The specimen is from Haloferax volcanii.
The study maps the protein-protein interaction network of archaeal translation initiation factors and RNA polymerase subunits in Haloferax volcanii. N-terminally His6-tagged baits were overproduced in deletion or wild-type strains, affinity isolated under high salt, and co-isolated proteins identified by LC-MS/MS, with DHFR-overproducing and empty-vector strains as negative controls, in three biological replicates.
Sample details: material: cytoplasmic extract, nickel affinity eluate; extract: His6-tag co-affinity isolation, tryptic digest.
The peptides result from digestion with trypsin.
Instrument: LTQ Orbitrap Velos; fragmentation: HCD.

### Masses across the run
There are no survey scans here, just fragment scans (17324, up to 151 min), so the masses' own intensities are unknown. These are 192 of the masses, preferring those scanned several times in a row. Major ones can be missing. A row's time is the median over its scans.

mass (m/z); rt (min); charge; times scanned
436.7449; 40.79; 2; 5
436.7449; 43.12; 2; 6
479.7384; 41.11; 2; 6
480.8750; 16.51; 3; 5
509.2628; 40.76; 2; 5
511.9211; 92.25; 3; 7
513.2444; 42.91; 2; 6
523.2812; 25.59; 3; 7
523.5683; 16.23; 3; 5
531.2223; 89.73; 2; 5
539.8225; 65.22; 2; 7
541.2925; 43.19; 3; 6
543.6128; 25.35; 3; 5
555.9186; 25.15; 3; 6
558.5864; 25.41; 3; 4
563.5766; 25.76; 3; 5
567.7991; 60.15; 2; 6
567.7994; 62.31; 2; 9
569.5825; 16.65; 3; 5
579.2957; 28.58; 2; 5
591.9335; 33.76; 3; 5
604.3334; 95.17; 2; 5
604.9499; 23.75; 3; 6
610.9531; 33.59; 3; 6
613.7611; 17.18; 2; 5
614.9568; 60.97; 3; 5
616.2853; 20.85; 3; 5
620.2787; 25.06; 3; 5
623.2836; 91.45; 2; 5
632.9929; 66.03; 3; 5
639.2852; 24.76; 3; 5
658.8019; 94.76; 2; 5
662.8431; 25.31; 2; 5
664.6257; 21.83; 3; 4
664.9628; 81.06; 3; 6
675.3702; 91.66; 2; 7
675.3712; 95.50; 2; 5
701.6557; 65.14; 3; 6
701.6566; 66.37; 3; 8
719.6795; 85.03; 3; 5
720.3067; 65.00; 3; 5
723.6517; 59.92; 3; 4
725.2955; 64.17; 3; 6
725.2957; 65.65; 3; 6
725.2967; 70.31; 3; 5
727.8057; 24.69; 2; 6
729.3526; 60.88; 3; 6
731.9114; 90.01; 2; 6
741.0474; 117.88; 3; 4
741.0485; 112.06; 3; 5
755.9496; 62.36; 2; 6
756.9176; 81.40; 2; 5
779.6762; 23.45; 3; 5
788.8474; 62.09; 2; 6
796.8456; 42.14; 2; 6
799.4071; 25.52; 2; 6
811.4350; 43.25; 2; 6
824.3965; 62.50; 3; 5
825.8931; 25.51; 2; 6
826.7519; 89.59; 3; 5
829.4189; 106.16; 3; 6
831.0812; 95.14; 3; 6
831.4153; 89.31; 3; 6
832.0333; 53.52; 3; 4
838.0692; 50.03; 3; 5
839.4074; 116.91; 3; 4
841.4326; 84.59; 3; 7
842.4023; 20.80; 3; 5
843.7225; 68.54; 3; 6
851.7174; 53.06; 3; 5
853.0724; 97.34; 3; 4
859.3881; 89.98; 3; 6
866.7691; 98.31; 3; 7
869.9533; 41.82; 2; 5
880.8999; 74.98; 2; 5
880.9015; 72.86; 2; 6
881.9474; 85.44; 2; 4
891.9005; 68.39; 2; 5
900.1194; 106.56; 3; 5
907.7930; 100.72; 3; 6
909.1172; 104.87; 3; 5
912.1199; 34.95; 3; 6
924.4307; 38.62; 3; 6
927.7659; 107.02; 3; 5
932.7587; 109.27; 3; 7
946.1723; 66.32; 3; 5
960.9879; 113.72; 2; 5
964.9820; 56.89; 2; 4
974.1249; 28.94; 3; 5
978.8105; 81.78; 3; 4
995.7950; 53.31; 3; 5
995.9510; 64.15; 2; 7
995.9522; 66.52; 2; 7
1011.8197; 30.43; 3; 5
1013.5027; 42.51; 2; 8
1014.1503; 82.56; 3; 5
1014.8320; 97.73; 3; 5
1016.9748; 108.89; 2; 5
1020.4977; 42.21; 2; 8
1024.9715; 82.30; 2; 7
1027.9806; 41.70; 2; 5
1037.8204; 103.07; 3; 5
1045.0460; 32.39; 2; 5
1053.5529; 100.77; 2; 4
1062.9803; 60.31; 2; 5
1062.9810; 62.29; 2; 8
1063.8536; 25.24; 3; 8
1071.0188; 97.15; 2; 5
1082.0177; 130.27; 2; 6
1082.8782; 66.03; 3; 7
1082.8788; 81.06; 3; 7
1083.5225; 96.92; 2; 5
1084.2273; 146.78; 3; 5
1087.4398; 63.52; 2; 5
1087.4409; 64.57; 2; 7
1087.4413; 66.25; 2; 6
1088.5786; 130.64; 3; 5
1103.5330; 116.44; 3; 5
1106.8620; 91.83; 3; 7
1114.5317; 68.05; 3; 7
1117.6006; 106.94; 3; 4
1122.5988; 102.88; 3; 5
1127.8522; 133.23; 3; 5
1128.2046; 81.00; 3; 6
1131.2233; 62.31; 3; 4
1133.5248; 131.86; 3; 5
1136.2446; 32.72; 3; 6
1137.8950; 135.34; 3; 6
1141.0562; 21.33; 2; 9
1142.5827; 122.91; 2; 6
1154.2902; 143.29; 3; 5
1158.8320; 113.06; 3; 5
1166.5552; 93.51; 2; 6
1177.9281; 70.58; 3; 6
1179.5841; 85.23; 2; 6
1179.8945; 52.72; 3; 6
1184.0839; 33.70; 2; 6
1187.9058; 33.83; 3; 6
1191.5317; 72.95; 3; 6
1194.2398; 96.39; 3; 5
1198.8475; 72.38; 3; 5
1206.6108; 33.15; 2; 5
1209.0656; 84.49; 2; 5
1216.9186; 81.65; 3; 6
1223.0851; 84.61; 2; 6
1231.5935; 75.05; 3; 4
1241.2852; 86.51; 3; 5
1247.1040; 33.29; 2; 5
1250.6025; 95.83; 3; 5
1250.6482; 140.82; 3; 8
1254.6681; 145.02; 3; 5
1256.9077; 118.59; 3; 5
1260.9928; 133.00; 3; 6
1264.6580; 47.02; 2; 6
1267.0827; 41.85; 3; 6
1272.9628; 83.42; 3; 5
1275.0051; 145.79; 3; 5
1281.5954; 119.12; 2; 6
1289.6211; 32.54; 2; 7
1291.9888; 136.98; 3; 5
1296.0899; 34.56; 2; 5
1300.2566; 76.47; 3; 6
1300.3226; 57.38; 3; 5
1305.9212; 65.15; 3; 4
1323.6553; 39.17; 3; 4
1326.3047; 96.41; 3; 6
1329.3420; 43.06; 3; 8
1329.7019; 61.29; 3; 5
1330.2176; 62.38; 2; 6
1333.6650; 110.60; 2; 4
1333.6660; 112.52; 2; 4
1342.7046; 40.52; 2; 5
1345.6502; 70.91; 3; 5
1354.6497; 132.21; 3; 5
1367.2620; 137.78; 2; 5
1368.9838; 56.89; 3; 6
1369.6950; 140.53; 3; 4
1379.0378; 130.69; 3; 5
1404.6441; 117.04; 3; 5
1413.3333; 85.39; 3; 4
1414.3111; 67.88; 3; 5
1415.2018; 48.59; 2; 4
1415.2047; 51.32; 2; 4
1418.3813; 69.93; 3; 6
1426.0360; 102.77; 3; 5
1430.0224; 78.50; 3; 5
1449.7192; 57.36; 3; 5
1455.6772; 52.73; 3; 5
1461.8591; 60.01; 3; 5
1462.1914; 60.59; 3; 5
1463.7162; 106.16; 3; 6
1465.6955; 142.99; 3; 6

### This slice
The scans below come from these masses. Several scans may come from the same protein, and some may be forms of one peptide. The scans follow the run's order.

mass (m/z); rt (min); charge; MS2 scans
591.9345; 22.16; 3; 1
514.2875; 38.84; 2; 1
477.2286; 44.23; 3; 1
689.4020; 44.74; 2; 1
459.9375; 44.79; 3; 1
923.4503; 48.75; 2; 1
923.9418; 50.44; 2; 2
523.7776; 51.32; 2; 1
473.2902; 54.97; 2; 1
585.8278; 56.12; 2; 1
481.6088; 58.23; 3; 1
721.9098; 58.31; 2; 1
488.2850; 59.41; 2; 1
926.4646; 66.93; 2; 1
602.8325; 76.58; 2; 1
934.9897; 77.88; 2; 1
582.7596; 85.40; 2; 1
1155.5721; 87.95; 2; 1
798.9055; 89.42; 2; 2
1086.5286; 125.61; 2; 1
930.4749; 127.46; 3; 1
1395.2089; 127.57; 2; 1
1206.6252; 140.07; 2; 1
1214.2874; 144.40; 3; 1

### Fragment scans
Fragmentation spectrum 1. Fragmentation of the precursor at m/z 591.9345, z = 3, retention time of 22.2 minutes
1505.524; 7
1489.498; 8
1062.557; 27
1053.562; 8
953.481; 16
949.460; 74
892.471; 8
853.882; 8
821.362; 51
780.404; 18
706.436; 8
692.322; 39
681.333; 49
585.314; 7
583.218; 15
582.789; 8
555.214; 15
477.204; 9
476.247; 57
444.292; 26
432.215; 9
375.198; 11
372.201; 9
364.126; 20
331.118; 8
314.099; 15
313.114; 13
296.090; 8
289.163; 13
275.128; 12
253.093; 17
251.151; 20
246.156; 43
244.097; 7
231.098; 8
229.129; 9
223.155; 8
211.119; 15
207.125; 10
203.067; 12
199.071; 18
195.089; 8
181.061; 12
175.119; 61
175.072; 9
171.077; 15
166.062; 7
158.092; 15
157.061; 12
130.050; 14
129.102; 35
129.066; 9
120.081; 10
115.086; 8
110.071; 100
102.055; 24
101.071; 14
Peak annotations: 101.071 is imm. Q; 102.055 is a1; 110.071 is imm. H; 130.050 is b1; 158.092 is y1-NH3; 175.072 is internal SD-CO; 175.119 is y1; 199.071 is b2-H2O; 203.067 is internal SD; 223.155 is internal HL-CO; 229.129 is y2-NH3; 231.098 is internal ET; 246.156 is y2; 251.151 is internal HL; 253.093 is internal DH; 314.099 is b3-H2O; 375.198 is y3; 476.247 is y4; 692.322 is y6; 821.362 is y7; 949.460 is y8
Best hit: [+42.0106]-SSDQDHLKETDTEAR (99%)
Source protein: Fe-S cluster assembly protein SufB (sufB, A0A6C0UQ70)

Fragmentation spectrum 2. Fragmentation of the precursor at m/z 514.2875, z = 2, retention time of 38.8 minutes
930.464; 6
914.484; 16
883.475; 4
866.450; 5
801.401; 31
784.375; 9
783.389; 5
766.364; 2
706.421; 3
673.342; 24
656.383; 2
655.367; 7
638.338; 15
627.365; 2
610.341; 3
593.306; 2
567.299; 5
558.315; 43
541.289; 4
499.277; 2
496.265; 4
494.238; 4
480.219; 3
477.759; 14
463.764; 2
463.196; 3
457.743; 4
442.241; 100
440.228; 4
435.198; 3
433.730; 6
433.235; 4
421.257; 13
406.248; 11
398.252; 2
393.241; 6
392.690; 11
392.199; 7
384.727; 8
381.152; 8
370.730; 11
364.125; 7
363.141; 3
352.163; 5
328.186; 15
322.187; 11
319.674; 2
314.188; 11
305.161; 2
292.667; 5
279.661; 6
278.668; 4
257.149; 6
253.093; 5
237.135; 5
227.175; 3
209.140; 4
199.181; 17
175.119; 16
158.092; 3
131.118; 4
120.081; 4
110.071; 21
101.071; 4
Peak annotations: 101.071 is imm. Q; 110.071 is imm. H; 120.081 is imm. F; 158.092 is y1-NH3; 175.119 is y1; 199.181 is a2; 209.140 is internal HV-CO; 227.175 is b2; 237.135 is internal HV; 253.093 is internal DH; 279.661 is y4²⁺; 305.161 is y2-NH3; 322.187 is y2; 352.163 is internal DHV; 381.152 is internal QDH; 392.199 is y6-H2O²⁺; 392.690 is y6-NH3²⁺; 421.257 is y3; 457.743 is y7²⁺; 480.219 is internal QDHV; 494.238 is internal LQDH; 541.289 is y4-NH3; 558.315 is y4; 673.342 is y5; 783.389 is y6-H2O; 784.375 is y6-NH3; 801.401 is y6; 914.484 is y7
Best hit: ILQDHVFR (99%)
Source protein: Probable translation initiation factor IF-2 (infB, A0A8T5C3N7)

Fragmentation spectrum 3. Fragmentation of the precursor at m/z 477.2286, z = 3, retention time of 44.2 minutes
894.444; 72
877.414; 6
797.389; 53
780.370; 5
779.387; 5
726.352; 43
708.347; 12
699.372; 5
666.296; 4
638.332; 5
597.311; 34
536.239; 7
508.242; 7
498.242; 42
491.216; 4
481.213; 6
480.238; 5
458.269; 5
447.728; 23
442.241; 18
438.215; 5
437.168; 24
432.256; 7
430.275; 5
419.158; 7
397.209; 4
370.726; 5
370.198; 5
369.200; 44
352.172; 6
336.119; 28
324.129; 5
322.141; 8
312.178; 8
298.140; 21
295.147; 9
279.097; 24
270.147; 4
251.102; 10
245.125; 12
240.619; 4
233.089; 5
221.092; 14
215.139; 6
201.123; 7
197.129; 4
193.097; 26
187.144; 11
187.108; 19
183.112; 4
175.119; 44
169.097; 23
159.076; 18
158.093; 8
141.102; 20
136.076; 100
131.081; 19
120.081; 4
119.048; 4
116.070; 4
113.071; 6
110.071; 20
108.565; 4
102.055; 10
Peak annotations: 102.055 is imm. E; 110.071 is imm. H; 131.081 is a2; 136.076 is imm. Y; 141.102 is internal PA-CO; 158.093 is y1-NH3; 159.076 is b2; 169.097 is internal PA; 175.119 is y1; 193.097 is internal GY-CO; 197.129 is internal VP; 221.092 is internal GY; 240.619 is y4-H2O²⁺; 251.102 is internal YD-CO; 279.097 is internal YD; 298.140 is internal PAE; 312.178 is y2; 322.141 is b3; 324.129 is internal EGH; 336.119 is internal GYD; 352.172 is y3-NH3; 369.200 is y3; 397.209 is internal VPAE; 419.158 is b4-H2O; 437.168 is b4; 447.728 is y8²⁺; 481.213 is y4-NH3; 498.242 is y4; 508.242 is a5; 536.239 is b5; 597.311 is y5; 708.347 is y6-H2O; 726.352 is y6; 779.387 is y7-H2O; 780.370 is y7-NH3; 797.389 is y7; 877.414 is y8-NH3; 894.444 is y8
Best hit: TGYDVPAEVEGHR (99%)
Source protein: Sirohydrochlorin cobaltochelatase (JK351_00105, A0A8T5C6K6)

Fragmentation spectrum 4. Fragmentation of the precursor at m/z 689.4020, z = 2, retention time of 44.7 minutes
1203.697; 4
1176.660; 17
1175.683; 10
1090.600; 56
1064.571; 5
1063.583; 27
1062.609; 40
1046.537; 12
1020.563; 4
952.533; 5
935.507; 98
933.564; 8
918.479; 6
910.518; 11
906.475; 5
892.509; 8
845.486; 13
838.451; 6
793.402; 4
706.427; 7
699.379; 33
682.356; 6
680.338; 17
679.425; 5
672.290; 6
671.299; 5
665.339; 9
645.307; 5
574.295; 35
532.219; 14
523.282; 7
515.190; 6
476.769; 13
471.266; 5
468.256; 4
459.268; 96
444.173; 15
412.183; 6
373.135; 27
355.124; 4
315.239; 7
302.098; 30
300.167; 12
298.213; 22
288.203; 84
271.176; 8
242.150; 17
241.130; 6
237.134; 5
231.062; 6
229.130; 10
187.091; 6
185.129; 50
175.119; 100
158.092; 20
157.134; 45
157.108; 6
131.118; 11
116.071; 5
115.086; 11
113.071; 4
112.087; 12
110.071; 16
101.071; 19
Peak annotations: 101.071 is imm. Q; 112.087 is imm. R-NH3; 157.108 is y1-H2O; 157.134 is a2; 158.092 is y1-NH3; 175.119 is y1; 185.129 is b2; 242.150 is internal LQ; 271.176 is y2-NH3; 288.203 is y2; 298.213 is b3; 412.183 is internal PNAE; 468.256 is y8-NH3²⁺; 476.769 is y8²⁺; 665.339 is internal PRPNAE; 679.425 is b6; 682.356 is y6-NH3; 699.379 is y6; 838.451 is y7-NH3; 935.507 is y8-NH3; 952.533 is y8; 1062.609 is a10; 1090.600 is b10
Best hit: ALLQPRPNAEIR (99%)
Source protein: Probable translation initiation factor IF-2 (infB, A0A8T5C3N7)

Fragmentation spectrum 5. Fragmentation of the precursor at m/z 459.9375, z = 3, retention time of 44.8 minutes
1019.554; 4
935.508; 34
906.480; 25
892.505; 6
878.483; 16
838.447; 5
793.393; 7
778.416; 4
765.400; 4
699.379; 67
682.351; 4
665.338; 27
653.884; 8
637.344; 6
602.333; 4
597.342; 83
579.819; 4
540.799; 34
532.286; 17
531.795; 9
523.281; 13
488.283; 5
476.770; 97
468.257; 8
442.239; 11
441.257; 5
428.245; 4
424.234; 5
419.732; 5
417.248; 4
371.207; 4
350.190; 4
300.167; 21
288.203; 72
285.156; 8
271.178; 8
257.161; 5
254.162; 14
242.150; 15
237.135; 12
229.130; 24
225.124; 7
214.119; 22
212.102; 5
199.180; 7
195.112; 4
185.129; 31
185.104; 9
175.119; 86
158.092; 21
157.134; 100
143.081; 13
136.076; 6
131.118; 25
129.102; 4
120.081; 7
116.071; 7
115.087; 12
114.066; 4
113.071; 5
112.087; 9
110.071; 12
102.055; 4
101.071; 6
The same neutral mass as scan 4, at another charge and at about the same time. Recurring here: that scan's b2, y1, y2, y6 and y8²⁺.
Peak annotations: 101.071 is imm. Q; 102.055 is imm. E; 112.087 is imm. R-NH3; 157.134 is a2; 158.092 is y1-NH3; 175.119 is y1; 185.129 is b2; 212.102 is internal PN; 242.150 is internal LQ; 254.162 is internal PR; 271.178 is y2-NH3; 288.203 is y2; 350.190 is y6²⁺; 417.248 is y3; 419.732 is y7-NH3²⁺; 428.245 is y7²⁺; 468.257 is y8-NH3²⁺; 476.770 is y8²⁺; 488.283 is y4; 531.795 is y9-H2O²⁺; 532.286 is y9-NH3²⁺; 540.799 is y9²⁺; 597.342 is y10²⁺; 653.884 is y11²⁺; 665.338 is internal PRPNAE; 682.351 is y6-NH3; 699.379 is y6; 838.447 is y7-NH3; 935.508 is y8-NH3
Best hit: ALLQPRPNAEIR (99%)
Source protein: Probable translation initiation factor IF-2 (infB, A0A8T5C3N7)

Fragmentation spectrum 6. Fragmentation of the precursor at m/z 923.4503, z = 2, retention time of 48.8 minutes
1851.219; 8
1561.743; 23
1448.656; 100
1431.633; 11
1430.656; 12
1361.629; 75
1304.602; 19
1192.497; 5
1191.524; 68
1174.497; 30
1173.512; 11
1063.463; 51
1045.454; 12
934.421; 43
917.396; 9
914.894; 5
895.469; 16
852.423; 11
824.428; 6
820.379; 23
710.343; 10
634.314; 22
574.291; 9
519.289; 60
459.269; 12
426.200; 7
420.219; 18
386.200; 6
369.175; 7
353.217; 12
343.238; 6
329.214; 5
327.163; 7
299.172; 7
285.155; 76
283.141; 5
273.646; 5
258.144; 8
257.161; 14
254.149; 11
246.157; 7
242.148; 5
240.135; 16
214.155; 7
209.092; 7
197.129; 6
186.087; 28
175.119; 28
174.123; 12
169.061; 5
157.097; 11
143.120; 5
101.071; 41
Peak annotations: 101.071 is imm. Q; 157.097 is b2; 175.119 is y1; 186.087 is internal GQ; 214.155 is internal QL-CO; 240.135 is internal LSG-H2O; 242.148 is internal QL; 246.157 is y2; 257.161 is a3; 258.144 is internal LSG; 285.155 is b3; 299.172 is internal GQL; 386.200 is internal GQLS; 420.219 is y4; 519.289 is y5; 634.314 is y6; 820.379 is y8; 917.396 is y9-NH3; 934.421 is y9; 1045.454 is y10-H2O; 1063.463 is y10; 1173.512 is y11-H2O; 1174.497 is y11-NH3; 1191.524 is y11; 1304.602 is y12; 1361.629 is y13; 1430.656 is y14-H2O; 1431.633 is y14-NH3; 1448.656 is y14; 1561.743 is y15
Best hit: VGQLSGIQENGEDVSSAR (99%)
Source protein: Probable translation initiation factor IF-2 (infB, A0A8T5C3N7)

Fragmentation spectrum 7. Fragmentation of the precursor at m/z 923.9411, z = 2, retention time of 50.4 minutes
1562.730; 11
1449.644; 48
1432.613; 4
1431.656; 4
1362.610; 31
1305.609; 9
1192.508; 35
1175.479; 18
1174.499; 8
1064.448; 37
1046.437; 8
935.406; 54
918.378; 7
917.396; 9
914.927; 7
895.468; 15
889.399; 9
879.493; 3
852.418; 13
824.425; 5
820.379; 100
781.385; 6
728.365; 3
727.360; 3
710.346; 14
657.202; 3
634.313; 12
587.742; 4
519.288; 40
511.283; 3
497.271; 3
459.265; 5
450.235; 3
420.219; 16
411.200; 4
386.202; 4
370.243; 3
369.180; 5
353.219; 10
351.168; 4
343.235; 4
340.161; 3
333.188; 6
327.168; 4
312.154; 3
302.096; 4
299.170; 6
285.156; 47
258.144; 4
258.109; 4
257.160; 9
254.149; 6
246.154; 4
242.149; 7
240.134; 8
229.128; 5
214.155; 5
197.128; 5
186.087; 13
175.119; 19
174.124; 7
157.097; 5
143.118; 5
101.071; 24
Compared with scan 6, this peptide measures about 0.98 Da heavier. Shared peaks include scan 6's b2, b3, y1, y2, y4, y5, y6 and y8. Shifted by that mass: scan 6's y9 to 935.406, y10 to 1064.448, y11 to 1192.508, y13 to 1362.610, y14 to 1449.644.
Peak annotations: 101.071 is imm. Q; 157.097 is b2; 175.119 is y1; 186.087 is internal GQ; 214.155 is internal QL-CO; 229.128 is y2-NH3; 240.134 is internal LSG-H2O; 242.149 is internal QL; 246.154 is y2; 257.160 is a3; 258.109 is internal QE; 258.144 is internal LSG; 285.156 is b3; 299.170 is internal GQL; 302.096 is internal EN[+0.9840]G; 333.188 is y3; 386.202 is internal GQLS; 420.219 is y4; 519.288 is y5; 634.313 is y6; 820.379 is y8; 917.396 is y9-H2O; 918.378 is y9-NH3; 935.406 is y9; 1046.437 is y10-H2O; 1064.448 is y10; 1174.499 is y11-H2O; 1175.479 is y11-NH3; 1192.508 is y11; 1362.610 is y13; 1432.613 is y14-NH3; 1449.644 is y14; 1562.730 is y15
Best hit: VGQLSGIQEN[+0.9840]GEDVSSAR (99%)
Source protein: Probable translation initiation factor IF-2 (infB, A0A8T5C3N7)

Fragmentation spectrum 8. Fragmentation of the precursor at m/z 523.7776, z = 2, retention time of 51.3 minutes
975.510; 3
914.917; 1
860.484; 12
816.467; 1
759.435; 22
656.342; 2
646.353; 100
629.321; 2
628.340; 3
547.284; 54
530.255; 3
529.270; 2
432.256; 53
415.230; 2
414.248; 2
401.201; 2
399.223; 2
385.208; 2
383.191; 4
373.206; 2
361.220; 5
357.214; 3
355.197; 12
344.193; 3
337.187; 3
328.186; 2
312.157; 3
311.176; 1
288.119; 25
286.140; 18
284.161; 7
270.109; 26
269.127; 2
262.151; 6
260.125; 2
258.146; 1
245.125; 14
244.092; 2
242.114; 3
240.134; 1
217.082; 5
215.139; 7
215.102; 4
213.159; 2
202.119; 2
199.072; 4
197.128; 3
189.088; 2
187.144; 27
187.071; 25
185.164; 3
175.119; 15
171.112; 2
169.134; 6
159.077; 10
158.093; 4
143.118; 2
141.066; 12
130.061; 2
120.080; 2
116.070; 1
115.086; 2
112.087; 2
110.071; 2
Peak annotations: 112.087 is imm. R-NH3; 143.118 is internal AV-CO; 158.093 is y1-NH3; 159.077 is a2; 171.112 is internal AV; 175.119 is y1; 185.164 is internal IV-CO; 187.071 is b2; 187.144 is internal TI-CO; 189.088 is internal DT-CO; 197.128 is internal TI-H2O; 199.072 is internal DT-H2O; 213.159 is internal IV; 215.102 is internal VD; 215.139 is internal TI; 217.082 is internal DT; 240.134 is internal AVS-H2O; 245.125 is y2-NH3; 258.146 is internal AVS; 260.125 is a3; 262.151 is y2; 270.109 is b3-H2O; 286.140 is internal VDA; 288.119 is b3; 328.186 is internal IVD; 344.193 is y3-NH3; 361.220 is y3; 373.206 is a4; 383.191 is b4-H2O; 385.208 is internal VDAV; 399.223 is internal IVDA; 401.201 is b4; 414.248 is y4-H2O; 415.230 is y4-NH3; 432.256 is y4; 529.270 is y5-H2O; 530.255 is y5-NH3; 547.284 is y5; 628.340 is y6-H2O; 629.321 is y6-NH3; 646.353 is y6; 759.435 is y7; 860.484 is y8; 975.510 is y9
Best hit: ADTIVDAVSR (99%)
Source protein: Large ribosomal subunit protein uL1 (rpl1, P41199)

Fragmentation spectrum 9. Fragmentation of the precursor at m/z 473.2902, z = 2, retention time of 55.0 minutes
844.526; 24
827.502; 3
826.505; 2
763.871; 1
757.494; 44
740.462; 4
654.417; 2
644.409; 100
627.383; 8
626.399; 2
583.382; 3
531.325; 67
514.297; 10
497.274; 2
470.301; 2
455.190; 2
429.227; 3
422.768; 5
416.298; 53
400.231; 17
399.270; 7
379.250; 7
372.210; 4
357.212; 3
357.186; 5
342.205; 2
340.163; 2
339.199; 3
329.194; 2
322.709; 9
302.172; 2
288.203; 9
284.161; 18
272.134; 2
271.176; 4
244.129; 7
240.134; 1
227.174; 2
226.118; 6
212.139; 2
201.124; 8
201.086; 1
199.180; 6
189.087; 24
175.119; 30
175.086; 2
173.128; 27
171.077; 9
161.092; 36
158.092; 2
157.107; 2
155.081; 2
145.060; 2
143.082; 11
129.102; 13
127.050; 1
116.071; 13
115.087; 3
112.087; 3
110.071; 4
Peak annotations: 112.087 is imm. R-NH3; 157.107 is y1-H2O; 158.092 is y1-NH3; 161.092 is a2; 171.077 is b2-H2O; 173.128 is internal SL-CO; 175.119 is y1; 189.087 is b2; 199.180 is internal LL-CO; 201.124 is internal SL; 227.174 is internal LL; 244.129 is internal DK; 271.176 is y2-NH3; 284.161 is b3-H2O; 288.203 is y2; 302.172 is b3; 322.709 is y5²⁺; 342.205 is internal LLD; 357.212 is internal LDK; 379.250 is y6²⁺; 399.270 is y3-NH3; 416.298 is y3; 422.768 is y7²⁺; 470.301 is internal LLDK; 514.297 is y4-NH3; 531.325 is y4; 626.399 is y5-H2O; 627.383 is y5-NH3; 644.409 is y5; 740.462 is y6-NH3; 757.494 is y6; 827.502 is y7-NH3; 844.526 is y7
Best hit: TSLLDKIR (99%)
Source protein: Probable translation initiation factor IF-2 (infB, A0A8T5C3N7)

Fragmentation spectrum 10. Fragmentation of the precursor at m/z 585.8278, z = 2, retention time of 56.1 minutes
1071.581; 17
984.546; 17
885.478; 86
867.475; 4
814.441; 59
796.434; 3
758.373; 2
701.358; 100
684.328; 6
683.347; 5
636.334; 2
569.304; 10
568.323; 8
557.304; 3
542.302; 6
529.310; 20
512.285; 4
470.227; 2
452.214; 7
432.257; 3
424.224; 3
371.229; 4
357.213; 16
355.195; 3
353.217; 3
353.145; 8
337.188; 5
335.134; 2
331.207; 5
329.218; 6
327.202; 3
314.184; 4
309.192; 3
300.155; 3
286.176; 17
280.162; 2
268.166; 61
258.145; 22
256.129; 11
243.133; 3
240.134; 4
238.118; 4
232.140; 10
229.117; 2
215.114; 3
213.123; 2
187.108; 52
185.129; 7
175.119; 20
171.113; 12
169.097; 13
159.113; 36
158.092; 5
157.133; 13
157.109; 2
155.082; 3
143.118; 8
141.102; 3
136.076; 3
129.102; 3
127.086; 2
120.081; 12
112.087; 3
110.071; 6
Peak annotations: 112.087 is imm. R-NH3; 127.086 is internal GP-CO; 143.118 is internal VA-CO; 155.082 is internal GP; 157.109 is y1-H2O; 157.133 is internal AI-CO; 158.092 is y1-NH3; 159.113 is a2; 169.097 is b2-H2O; 171.113 is internal VA; 175.119 is y1; 185.129 is internal AI; 187.108 is b2; 215.114 is y2-NH3; 229.117 is internal ID; 232.140 is y2; 238.118 is internal GPT-H2O; 240.134 is internal SVA-H2O; 256.129 is internal GPT; 258.145 is internal SVA; 268.166 is b3-H2O; 286.176 is b3; 300.155 is internal AID; 314.184 is y3-NH3; 329.218 is a4; 331.207 is y3; 355.195 is internal GPTV; 357.213 is b4; 371.229 is internal SVAI; 432.257 is y4; 512.285 is y5-NH3; 529.310 is y5; 568.323 is y6-H2O; 569.304 is y6-NH3; 683.347 is y7-H2O; 684.328 is y7-NH3; 701.358 is y7; 796.434 is y8-H2O; 814.441 is y8; 867.475 is y9-H2O; 885.478 is y9; 984.546 is y10; 1071.581 is y11
Best hit: VSVAIDGPTVGR (99%)
Source protein: Probable translation initiation factor IF-2 (infB, A0A8T5C3N7)

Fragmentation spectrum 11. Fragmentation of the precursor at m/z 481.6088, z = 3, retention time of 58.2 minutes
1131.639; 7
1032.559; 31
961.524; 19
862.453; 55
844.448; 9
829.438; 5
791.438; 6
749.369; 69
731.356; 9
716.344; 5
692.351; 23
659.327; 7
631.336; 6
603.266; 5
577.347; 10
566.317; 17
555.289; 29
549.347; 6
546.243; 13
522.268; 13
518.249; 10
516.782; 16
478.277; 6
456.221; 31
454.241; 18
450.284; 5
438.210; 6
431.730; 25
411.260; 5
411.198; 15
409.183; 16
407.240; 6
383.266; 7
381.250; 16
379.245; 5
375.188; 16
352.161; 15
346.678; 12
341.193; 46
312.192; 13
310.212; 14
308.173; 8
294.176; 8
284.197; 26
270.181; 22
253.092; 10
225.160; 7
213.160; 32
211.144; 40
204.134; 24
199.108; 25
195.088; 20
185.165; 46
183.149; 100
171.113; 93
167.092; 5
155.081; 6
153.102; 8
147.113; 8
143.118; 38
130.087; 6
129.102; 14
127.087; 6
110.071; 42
Peak annotations: 110.071 is imm. H; 129.102 is y1-H2O; 130.087 is y1-NH3; 147.113 is y1; 167.092 is internal GH-CO; 171.113 is a2; 183.149 is internal PI-CO; 185.165 is internal IV-CO; 195.088 is internal GH; 199.108 is b2; 204.134 is y2; 211.144 is internal PI; 213.160 is internal IV; 253.092 is internal DH; 270.181 is internal VAV; 284.197 is a3; 308.173 is internal LGH; 310.212 is internal PIV; 312.192 is b3; 341.193 is y3; 346.678 is y6²⁺; 352.161 is internal HVD; 375.188 is y7²⁺; 381.250 is internal PIVA; 383.266 is a4; 407.240 is internal VLGH; 409.183 is internal GHVD; 411.260 is b4; 431.730 is y8²⁺; 438.210 is y4-H2O; 456.221 is y4; 516.782 is y10²⁺; 555.289 is y5; 566.317 is y11²⁺; 692.351 is y6; 731.356 is y7-H2O; 749.369 is y7; 844.448 is y8-H2O; 862.453 is y8; 961.524 is y9; 1032.559 is y10
Best hit: TPIVAVLGHVDHGK (99%)
Source protein: Probable translation initiation factor IF-2 (infB, A0A8T5C3N7)

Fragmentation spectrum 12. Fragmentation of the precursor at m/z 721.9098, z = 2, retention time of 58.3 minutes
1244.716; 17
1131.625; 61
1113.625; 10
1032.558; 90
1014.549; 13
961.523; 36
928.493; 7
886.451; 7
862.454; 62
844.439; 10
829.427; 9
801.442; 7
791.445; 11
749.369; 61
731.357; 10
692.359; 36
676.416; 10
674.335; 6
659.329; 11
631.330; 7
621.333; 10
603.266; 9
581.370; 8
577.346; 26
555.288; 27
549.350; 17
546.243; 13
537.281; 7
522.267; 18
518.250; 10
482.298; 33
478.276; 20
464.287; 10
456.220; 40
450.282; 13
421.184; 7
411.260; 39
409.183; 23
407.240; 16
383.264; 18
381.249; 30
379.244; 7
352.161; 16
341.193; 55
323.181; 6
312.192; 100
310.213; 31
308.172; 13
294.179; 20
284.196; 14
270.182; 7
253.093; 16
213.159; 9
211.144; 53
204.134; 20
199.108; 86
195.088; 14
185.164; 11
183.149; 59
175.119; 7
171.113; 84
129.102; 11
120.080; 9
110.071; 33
The same neutral mass as scan 11, in a different charge state and at about the same time. Shared peaks include that scan's y2, y3, y4, y5, y7, y8, y9 and y10.
Peak annotations: 110.071 is imm. H; 129.102 is y1-H2O; 171.113 is a2; 183.149 is internal PI-CO; 185.164 is internal IV-CO; 195.088 is internal GH; 199.108 is b2; 204.134 is y2; 211.144 is internal PI; 213.159 is internal IV; 253.093 is internal DH; 270.182 is internal VAV; 284.196 is a3; 294.179 is b3-H2O; 308.172 is internal LGH; 310.213 is internal PIV; 312.192 is b3; 323.181 is y3-H2O; 341.193 is y3; 352.161 is internal HVD; 381.249 is internal PIVA; 383.264 is a4; 407.240 is internal VLGH; 409.183 is internal GHVD; 411.260 is b4; 456.220 is y4; 464.287 is b5-H2O; 482.298 is b5; 537.281 is y5-H2O; 555.288 is y5; 581.370 is b6; 674.335 is y6-H2O; 731.357 is y7-H2O; 749.369 is y7; 844.439 is y8-H2O; 862.454 is y8; 961.523 is y9; 1014.549 is y10-H2O; 1032.558 is y10; 1113.625 is y11-H2O; 1131.625 is y11; 1244.716 is y12
Best hit: TPIVAVLGHVDHGK (99%)
Source protein: Probable translation initiation factor IF-2 (infB, A0A8T5C3N7)

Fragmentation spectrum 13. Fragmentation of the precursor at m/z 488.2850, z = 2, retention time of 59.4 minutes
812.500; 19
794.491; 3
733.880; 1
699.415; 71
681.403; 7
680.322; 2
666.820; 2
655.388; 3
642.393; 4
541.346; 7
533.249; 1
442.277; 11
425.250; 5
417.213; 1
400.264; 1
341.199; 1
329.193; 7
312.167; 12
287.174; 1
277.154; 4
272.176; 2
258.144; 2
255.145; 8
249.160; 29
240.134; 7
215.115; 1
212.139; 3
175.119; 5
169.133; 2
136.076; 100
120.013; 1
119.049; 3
Peak annotations: 136.076 is imm. Y; 175.119 is y1; 240.134 is internal GTV-H2O; 249.160 is a2; 255.145 is y2-NH3; 258.144 is internal GTV; 277.154 is b2; 312.167 is y3-NH3; 329.193 is y3; 417.213 is b4-H2O; 425.250 is y4-NH3; 442.277 is y4; 541.346 is y5; 642.393 is y6; 681.403 is y7-H2O; 699.415 is y7; 794.491 is y8-H2O; 812.500 is y8
Best hit: YLGTVLGPR (99%)
Source protein: Large ribosomal subunit protein uL1 (rpl1, P41199)

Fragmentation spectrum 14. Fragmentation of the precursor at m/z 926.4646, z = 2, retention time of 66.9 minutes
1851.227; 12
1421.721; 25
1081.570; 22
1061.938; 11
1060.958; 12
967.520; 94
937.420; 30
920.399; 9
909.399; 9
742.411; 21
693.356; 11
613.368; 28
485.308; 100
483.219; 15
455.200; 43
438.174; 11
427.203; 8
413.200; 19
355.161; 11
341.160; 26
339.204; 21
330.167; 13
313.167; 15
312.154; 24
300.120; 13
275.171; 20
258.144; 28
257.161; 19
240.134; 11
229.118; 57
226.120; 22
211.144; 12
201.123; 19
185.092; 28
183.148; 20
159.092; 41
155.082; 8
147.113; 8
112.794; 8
Peak annotations: 147.113 is y1; 155.082 is internal PG; 159.092 is imm. W; 183.148 is internal PI-CO; 201.123 is a2; 211.144 is internal PI; 226.120 is internal PQ; 229.118 is b2; 257.161 is y2-H2O; 258.144 is y2-NH3; 275.171 is y2; 312.154 is b3-H2O; 330.167 is b3; 339.204 is internal PIQ; 341.160 is internal PGW; 355.161 is internal PQE; 413.200 is b4-H2O; 455.200 is internal PGWN; 483.219 is internal PQEGA; 485.308 is y4; 613.368 is y6; 742.411 is y7; 967.520 is y9; 1081.570 is y10; 1421.721 is y13
Best hit: IDTTPGWNPQEGAPIQK (99%)
Source protein: Probable translation initiation factor IF-2 (infB, A0A8T5C3N7)

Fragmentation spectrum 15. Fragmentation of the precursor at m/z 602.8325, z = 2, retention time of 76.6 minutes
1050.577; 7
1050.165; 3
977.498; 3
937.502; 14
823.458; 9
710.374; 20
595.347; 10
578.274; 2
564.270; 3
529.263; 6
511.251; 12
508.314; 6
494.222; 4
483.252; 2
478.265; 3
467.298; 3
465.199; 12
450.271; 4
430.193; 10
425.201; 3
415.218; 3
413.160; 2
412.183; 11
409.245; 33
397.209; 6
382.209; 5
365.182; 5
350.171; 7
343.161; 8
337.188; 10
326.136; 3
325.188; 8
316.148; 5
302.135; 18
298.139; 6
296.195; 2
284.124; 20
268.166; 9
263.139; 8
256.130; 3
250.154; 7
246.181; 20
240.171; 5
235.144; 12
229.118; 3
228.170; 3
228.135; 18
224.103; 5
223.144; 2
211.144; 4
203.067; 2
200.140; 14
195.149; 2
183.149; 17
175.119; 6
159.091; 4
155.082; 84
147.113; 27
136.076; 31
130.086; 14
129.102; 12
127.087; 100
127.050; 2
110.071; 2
Peak annotations: 127.087 is a2; 129.102 is y1-H2O; 130.086 is y1-NH3; 136.076 is imm. Y; 147.113 is y1; 155.082 is b2; 183.149 is internal PL-CO; 200.140 is internal LN-CO; 203.067 is internal DS; 211.144 is internal PL; 228.135 is internal LN; 228.170 is y2-H2O; 229.118 is internal ID; 235.144 is internal VY-CO; 240.171 is a3; 246.181 is y2; 250.154 is b3-H2O; 263.139 is internal VY; 268.166 is b3; 284.124 is internal DSV-H2O; 298.139 is internal IDS-H2O; 302.135 is internal DSV; 316.148 is internal IDS; 325.188 is internal PLN; 343.161 is internal NID; 350.171 is internal SVY; 365.182 is b4-NH3; 382.209 is b4; 409.245 is y3; 415.218 is internal IDSV; 430.193 is internal NIDS; 465.199 is internal DSVY; 478.265 is b5-NH3; 508.314 is y4; 595.347 is y5; 710.374 is y6; 823.458 is y7; 937.502 is y8; 1050.577 is y9
Best hit: GPLNIDSVYVK (99%)
Source protein: Large ribosomal subunit protein uL1 (rpl1, P41199)

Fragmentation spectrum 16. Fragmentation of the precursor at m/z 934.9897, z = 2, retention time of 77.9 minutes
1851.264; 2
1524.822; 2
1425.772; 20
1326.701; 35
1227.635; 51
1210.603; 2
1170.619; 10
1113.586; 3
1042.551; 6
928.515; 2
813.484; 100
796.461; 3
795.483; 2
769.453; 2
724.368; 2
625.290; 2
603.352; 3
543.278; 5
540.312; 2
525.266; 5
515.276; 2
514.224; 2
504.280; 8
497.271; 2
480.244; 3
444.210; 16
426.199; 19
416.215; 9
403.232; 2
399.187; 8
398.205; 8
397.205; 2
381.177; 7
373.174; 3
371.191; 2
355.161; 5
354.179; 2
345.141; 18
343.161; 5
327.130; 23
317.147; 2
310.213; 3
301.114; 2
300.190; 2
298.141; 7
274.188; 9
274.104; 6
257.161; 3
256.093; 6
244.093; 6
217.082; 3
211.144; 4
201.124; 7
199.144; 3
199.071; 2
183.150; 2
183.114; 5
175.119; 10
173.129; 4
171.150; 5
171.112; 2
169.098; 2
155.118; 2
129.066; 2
Peak annotations: 129.066 is b2; 171.150 is internal VV-CO; 173.129 is internal TV-CO; 175.119 is y1; 183.114 is internal TV-H2O; 183.150 is internal PI-CO; 199.071 is internal DT-H2O; 199.144 is internal VV; 201.124 is internal TV; 211.144 is internal PI; 217.082 is internal DT; 244.093 is b3; 256.093 is internal GDT-H2O; 257.161 is y2-NH3; 274.104 is internal GDT; 274.188 is y2; 300.190 is internal TVV; 301.114 is internal AND; 310.213 is internal PIV; 317.147 is a4; 327.130 is b4-H2O; 345.141 is b4; 373.174 is internal GDTV; 403.232 is y3; 416.215 is a5; 426.199 is b5-H2O; 444.210 is b5; 504.280 is y4; 525.266 is b6-H2O; 543.278 is b6; 603.352 is y5; 796.461 is y7-NH3; 813.484 is y7; 928.515 is y8; 1042.551 is y9; 1113.586 is y10; 1170.619 is y11; 1210.603 is y12-NH3; 1227.635 is y12; 1326.701 is y13; 1425.772 is y14
Best hit: AGDTVVVGGANDPIVTEVR (99%)
Source protein: Probable translation initiation factor IF-2 (infB, A0A8T5C3N7)

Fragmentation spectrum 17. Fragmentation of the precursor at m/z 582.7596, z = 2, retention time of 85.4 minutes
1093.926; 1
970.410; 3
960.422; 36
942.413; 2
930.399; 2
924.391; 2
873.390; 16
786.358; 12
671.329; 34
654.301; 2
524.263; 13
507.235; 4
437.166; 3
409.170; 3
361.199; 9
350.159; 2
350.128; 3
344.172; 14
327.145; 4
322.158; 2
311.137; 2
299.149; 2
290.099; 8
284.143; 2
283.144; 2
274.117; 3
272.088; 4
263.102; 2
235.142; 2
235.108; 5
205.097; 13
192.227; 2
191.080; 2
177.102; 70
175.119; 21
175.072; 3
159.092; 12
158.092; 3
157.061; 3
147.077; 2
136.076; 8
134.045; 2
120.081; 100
Peak annotations: 120.081 is imm. F; 136.076 is imm. Y; 147.077 is internal SS-CO; 157.061 is internal SS-H2O; 158.092 is y1-NH3; 159.092 is imm. W; 175.072 is internal SS; 175.119 is y1; 177.102 is a2; 205.097 is b2; 235.108 is internal FS; 263.102 is internal DF; 272.088 is internal SSD-H2O; 274.117 is b3-H2O; 283.144 is internal FY-CO; 290.099 is internal SSD; 311.137 is internal FY; 344.172 is y2-NH3; 361.199 is y2; 437.166 is internal FSSD; 507.235 is y3-NH3; 524.263 is y3; 654.301 is y4-NH3; 671.329 is y4; 786.358 is y5; 873.390 is y6; 942.413 is y7-H2O; 960.422 is y7
Best hit: GFSSDFYWR (99%)
Source protein: Probable translation initiation factor IF-2 (infB, A0A8T5C3N7)

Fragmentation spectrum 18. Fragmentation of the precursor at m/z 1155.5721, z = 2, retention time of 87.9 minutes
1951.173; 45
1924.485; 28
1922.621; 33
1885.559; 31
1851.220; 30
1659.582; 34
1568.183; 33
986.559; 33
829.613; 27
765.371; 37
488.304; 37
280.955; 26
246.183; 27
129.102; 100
Peak annotations: 129.102 is y1-H2O; 246.183 is y2; 488.304 is y4; 986.559 is y10
Best hit: YMKDEMAIDVAGPGSGTVLEVK (60%) or something unlisted (40%)
Source protein: Probable translation initiation factor IF-2 (infB, A0A8T5C3N7), if the peptide is right

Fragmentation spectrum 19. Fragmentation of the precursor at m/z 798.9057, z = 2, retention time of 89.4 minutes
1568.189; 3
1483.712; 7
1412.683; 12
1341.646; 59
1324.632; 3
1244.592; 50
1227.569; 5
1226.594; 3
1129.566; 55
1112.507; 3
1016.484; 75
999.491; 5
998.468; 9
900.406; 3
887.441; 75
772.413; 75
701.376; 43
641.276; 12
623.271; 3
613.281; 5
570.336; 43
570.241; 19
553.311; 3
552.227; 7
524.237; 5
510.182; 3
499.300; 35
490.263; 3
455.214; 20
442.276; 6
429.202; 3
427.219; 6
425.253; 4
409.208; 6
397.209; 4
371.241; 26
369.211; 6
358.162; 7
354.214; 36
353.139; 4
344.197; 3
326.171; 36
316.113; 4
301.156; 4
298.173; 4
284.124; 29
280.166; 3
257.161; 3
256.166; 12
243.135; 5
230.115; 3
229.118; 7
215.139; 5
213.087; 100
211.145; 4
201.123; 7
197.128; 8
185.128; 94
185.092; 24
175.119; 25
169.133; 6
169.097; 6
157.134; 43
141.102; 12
Peak annotations: 141.102 is internal AP-CO; 157.134 is a2; 169.097 is internal AP; 169.133 is internal PV-CO; 175.119 is y1; 185.092 is internal PD-CO; 185.128 is b2; 197.128 is internal PV; 201.123 is internal DL-CO; 213.087 is internal PD; 215.139 is internal LE-CO; 229.118 is internal DL; 243.135 is internal LE; 256.166 is b3; 257.161 is y2-NH3; 284.124 is internal APD; 316.113 is internal EDA; 326.171 is internal PDL; 354.214 is y3-NH3; 358.162 is internal DLE; 371.241 is y3; 397.209 is internal APDL; 425.253 is y4-NH3; 442.276 is y4; 455.214 is internal PDLE; 499.300 is y5; 553.311 is y6-NH3; 570.241 is internal PDLED; 570.336 is y6; 641.276 is internal PDLEDA; 701.376 is y7; 772.413 is y8; 887.441 is y9; 998.468 is y10-H2O; 1016.484 is y10; 1129.566 is y11; 1227.569 is y12-NH3; 1244.592 is y12; 1324.632 is y13-NH3; 1341.646 is y13; 1412.683 is y14; 1483.712 is y15
Best hit: IAAPDLEDAMAGAPVR (99%)
Source protein: Probable translation initiation factor IF-2 (infB, A0A8T5C3N7)

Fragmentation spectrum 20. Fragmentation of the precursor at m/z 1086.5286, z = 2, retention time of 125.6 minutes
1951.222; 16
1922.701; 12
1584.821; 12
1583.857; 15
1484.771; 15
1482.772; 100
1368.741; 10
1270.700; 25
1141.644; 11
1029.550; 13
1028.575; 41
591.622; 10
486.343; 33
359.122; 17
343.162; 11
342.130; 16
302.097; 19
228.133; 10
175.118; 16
Peak annotations: 175.118 is y1; 228.133 is b3; 302.097 is internal ADD; 342.130 is internal PDE; 343.162 is b4; 359.122 is internal GADD; 486.343 is y4; 1028.575 is y9; 1141.644 is y10; 1270.700 is y11; 1482.772 is y13; 1583.857 is y14
Best hit: VGADDMTPDEIAENIDVIVR (90%)
Source protein: Large ribosomal subunit protein uL1 (rpl1, P41199)

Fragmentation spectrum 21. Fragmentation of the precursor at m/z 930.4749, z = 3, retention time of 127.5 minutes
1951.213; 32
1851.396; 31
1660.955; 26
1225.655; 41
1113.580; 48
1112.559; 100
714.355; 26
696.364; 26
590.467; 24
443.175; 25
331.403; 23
Peak annotations: 443.175 is internal PTDE; 696.364 is y6; 1112.559 is b9; 1225.655 is b10
Best hit: ILEQELRDDIPTDELEALSGYLEK (60%) or something unlisted (40%)
Source protein: Probable translation initiation factor IF-2 (infB, A0A8T5C3N7), if the peptide is right

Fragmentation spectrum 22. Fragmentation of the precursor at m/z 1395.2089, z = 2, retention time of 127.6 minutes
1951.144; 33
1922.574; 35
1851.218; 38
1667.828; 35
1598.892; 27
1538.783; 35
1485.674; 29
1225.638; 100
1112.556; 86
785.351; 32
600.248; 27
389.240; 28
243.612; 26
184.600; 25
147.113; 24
Peak annotations: 147.113 is y1; 389.240 is y3; 1112.556 is b9; 1225.638 is b10; 1538.783 is b13; 1667.828 is b14
Best hit: ILEQELRDDIPTDELEALSGYLEK (90%)
Source protein: Probable translation initiation factor IF-2 (infB, A0A8T5C3N7)

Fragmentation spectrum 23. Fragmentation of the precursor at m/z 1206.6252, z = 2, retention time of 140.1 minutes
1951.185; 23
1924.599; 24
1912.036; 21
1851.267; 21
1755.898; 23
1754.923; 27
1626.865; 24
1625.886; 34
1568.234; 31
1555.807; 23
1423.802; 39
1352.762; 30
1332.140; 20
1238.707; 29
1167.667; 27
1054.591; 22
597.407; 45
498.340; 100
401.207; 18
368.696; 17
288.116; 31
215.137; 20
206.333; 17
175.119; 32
Peak annotations: 175.119 is y1; 288.116 is b3; 401.207 is b4; 498.340 is y4; 597.407 is y5; 1054.591 is y9; 1167.667 is y10; 1238.707 is y11; 1352.762 is y12; 1423.802 is y13; 1625.886 is y15; 1754.923 is y16
Best hit: ADTLGSLEAMANALQEAEVPILR (99%)
Source protein: Probable translation initiation factor IF-2 (infB, A0A8T5C3N7)

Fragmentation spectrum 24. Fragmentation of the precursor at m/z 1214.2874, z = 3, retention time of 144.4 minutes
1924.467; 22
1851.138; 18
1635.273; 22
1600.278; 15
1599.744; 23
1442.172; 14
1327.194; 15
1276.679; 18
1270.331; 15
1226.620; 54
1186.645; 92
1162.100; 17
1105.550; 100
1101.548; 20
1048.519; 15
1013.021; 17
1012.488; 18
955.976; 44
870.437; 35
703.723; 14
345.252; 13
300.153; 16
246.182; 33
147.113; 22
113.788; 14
Peak annotations: 147.113 is y1; 246.182 is y2; 345.252 is y3; 870.437 is b8; 955.976 is b17²⁺; 1105.550 is b20²⁺; 1162.100 is b21²⁺; 1226.620 is b22²⁺
Best hit: VVGDRDLDEVVREVEAELADIEVTTEEEGVVVK (90%)
Source protein: Probable translation initiation factor IF-2 (infB, A0A8T5C3N7)

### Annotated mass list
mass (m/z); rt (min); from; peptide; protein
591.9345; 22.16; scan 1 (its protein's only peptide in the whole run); [+42.0106]-SSDQDHLKETDTEAR; sufB (rests on one peptide)
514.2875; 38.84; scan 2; ILQDHVFR; infB
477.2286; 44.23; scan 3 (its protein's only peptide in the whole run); TGYDVPAEVEGHR; Sirohydrochlorin cobaltochelatase (A0A8T5C6K6) (rests on one peptide)
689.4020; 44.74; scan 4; ALLQPRPNAEIR; infB
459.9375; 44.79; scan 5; ALLQPRPNAEIR; infB
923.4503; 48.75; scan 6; VGQLSGIQENGEDVSSAR; infB
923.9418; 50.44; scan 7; VGQLSGIQEN[+0.9840]GEDVSSAR; infB
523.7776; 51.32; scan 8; ADTIVDAVSR; rpl1
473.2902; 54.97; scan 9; TSLLDKIR; infB
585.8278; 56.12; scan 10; VSVAIDGPTVGR; infB
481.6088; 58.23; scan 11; TPIVAVLGHVDHGK; infB
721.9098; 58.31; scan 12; TPIVAVLGHVDHGK; infB
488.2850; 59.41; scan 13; YLGTVLGPR; rpl1
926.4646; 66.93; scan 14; IDTTPGWNPQEGAPIQK; infB
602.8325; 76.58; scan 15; GPLNIDSVYVK; rpl1
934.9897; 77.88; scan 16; AGDTVVVGGANDPIVTEVR; infB
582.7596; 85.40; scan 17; GFSSDFYWR; infB
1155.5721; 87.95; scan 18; YMKDEMAIDVAGPGSGTVLEVK (uncertain); infB, if the peptide is right
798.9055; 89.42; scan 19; IAAPDLEDAMAGAPVR; infB
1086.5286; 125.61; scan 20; VGADDMTPDEIAENIDVIVR; rpl1
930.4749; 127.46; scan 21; ILEQELRDDIPTDELEALSGYLEK (uncertain); infB, if the peptide is right
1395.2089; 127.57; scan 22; ILEQELRDDIPTDELEALSGYLEK; infB
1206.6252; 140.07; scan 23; ADTLGSLEAMANALQEAEVPILR; infB
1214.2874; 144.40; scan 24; VVGDRDLDEVVREVEAELADIEVTTEEEGVVVK; infB

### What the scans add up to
- Scans 2, 4, 5, 6, 7, 9, 10, 11, 12, 14, 16, 17, 19, 22, 23 and 24: 13 peptides of Probable translation initiation factor IF-2 (infB, A0A8T5C3N7). These scans cover residues 15-36, 140-156, 184-192, 268-298, 317-388, 475-482, 515-532, 537-548 and 567-590 of its 600 residues. Scans 18 and 21 may belong here too.
- Scans 8, 13, 15 and 20: 4 peptides of Large ribosomal subunit protein uL1 (rpl1, P41199). These scans cover residues 2-11, 117-125, 163-182 and 191-201 of its 212 residues.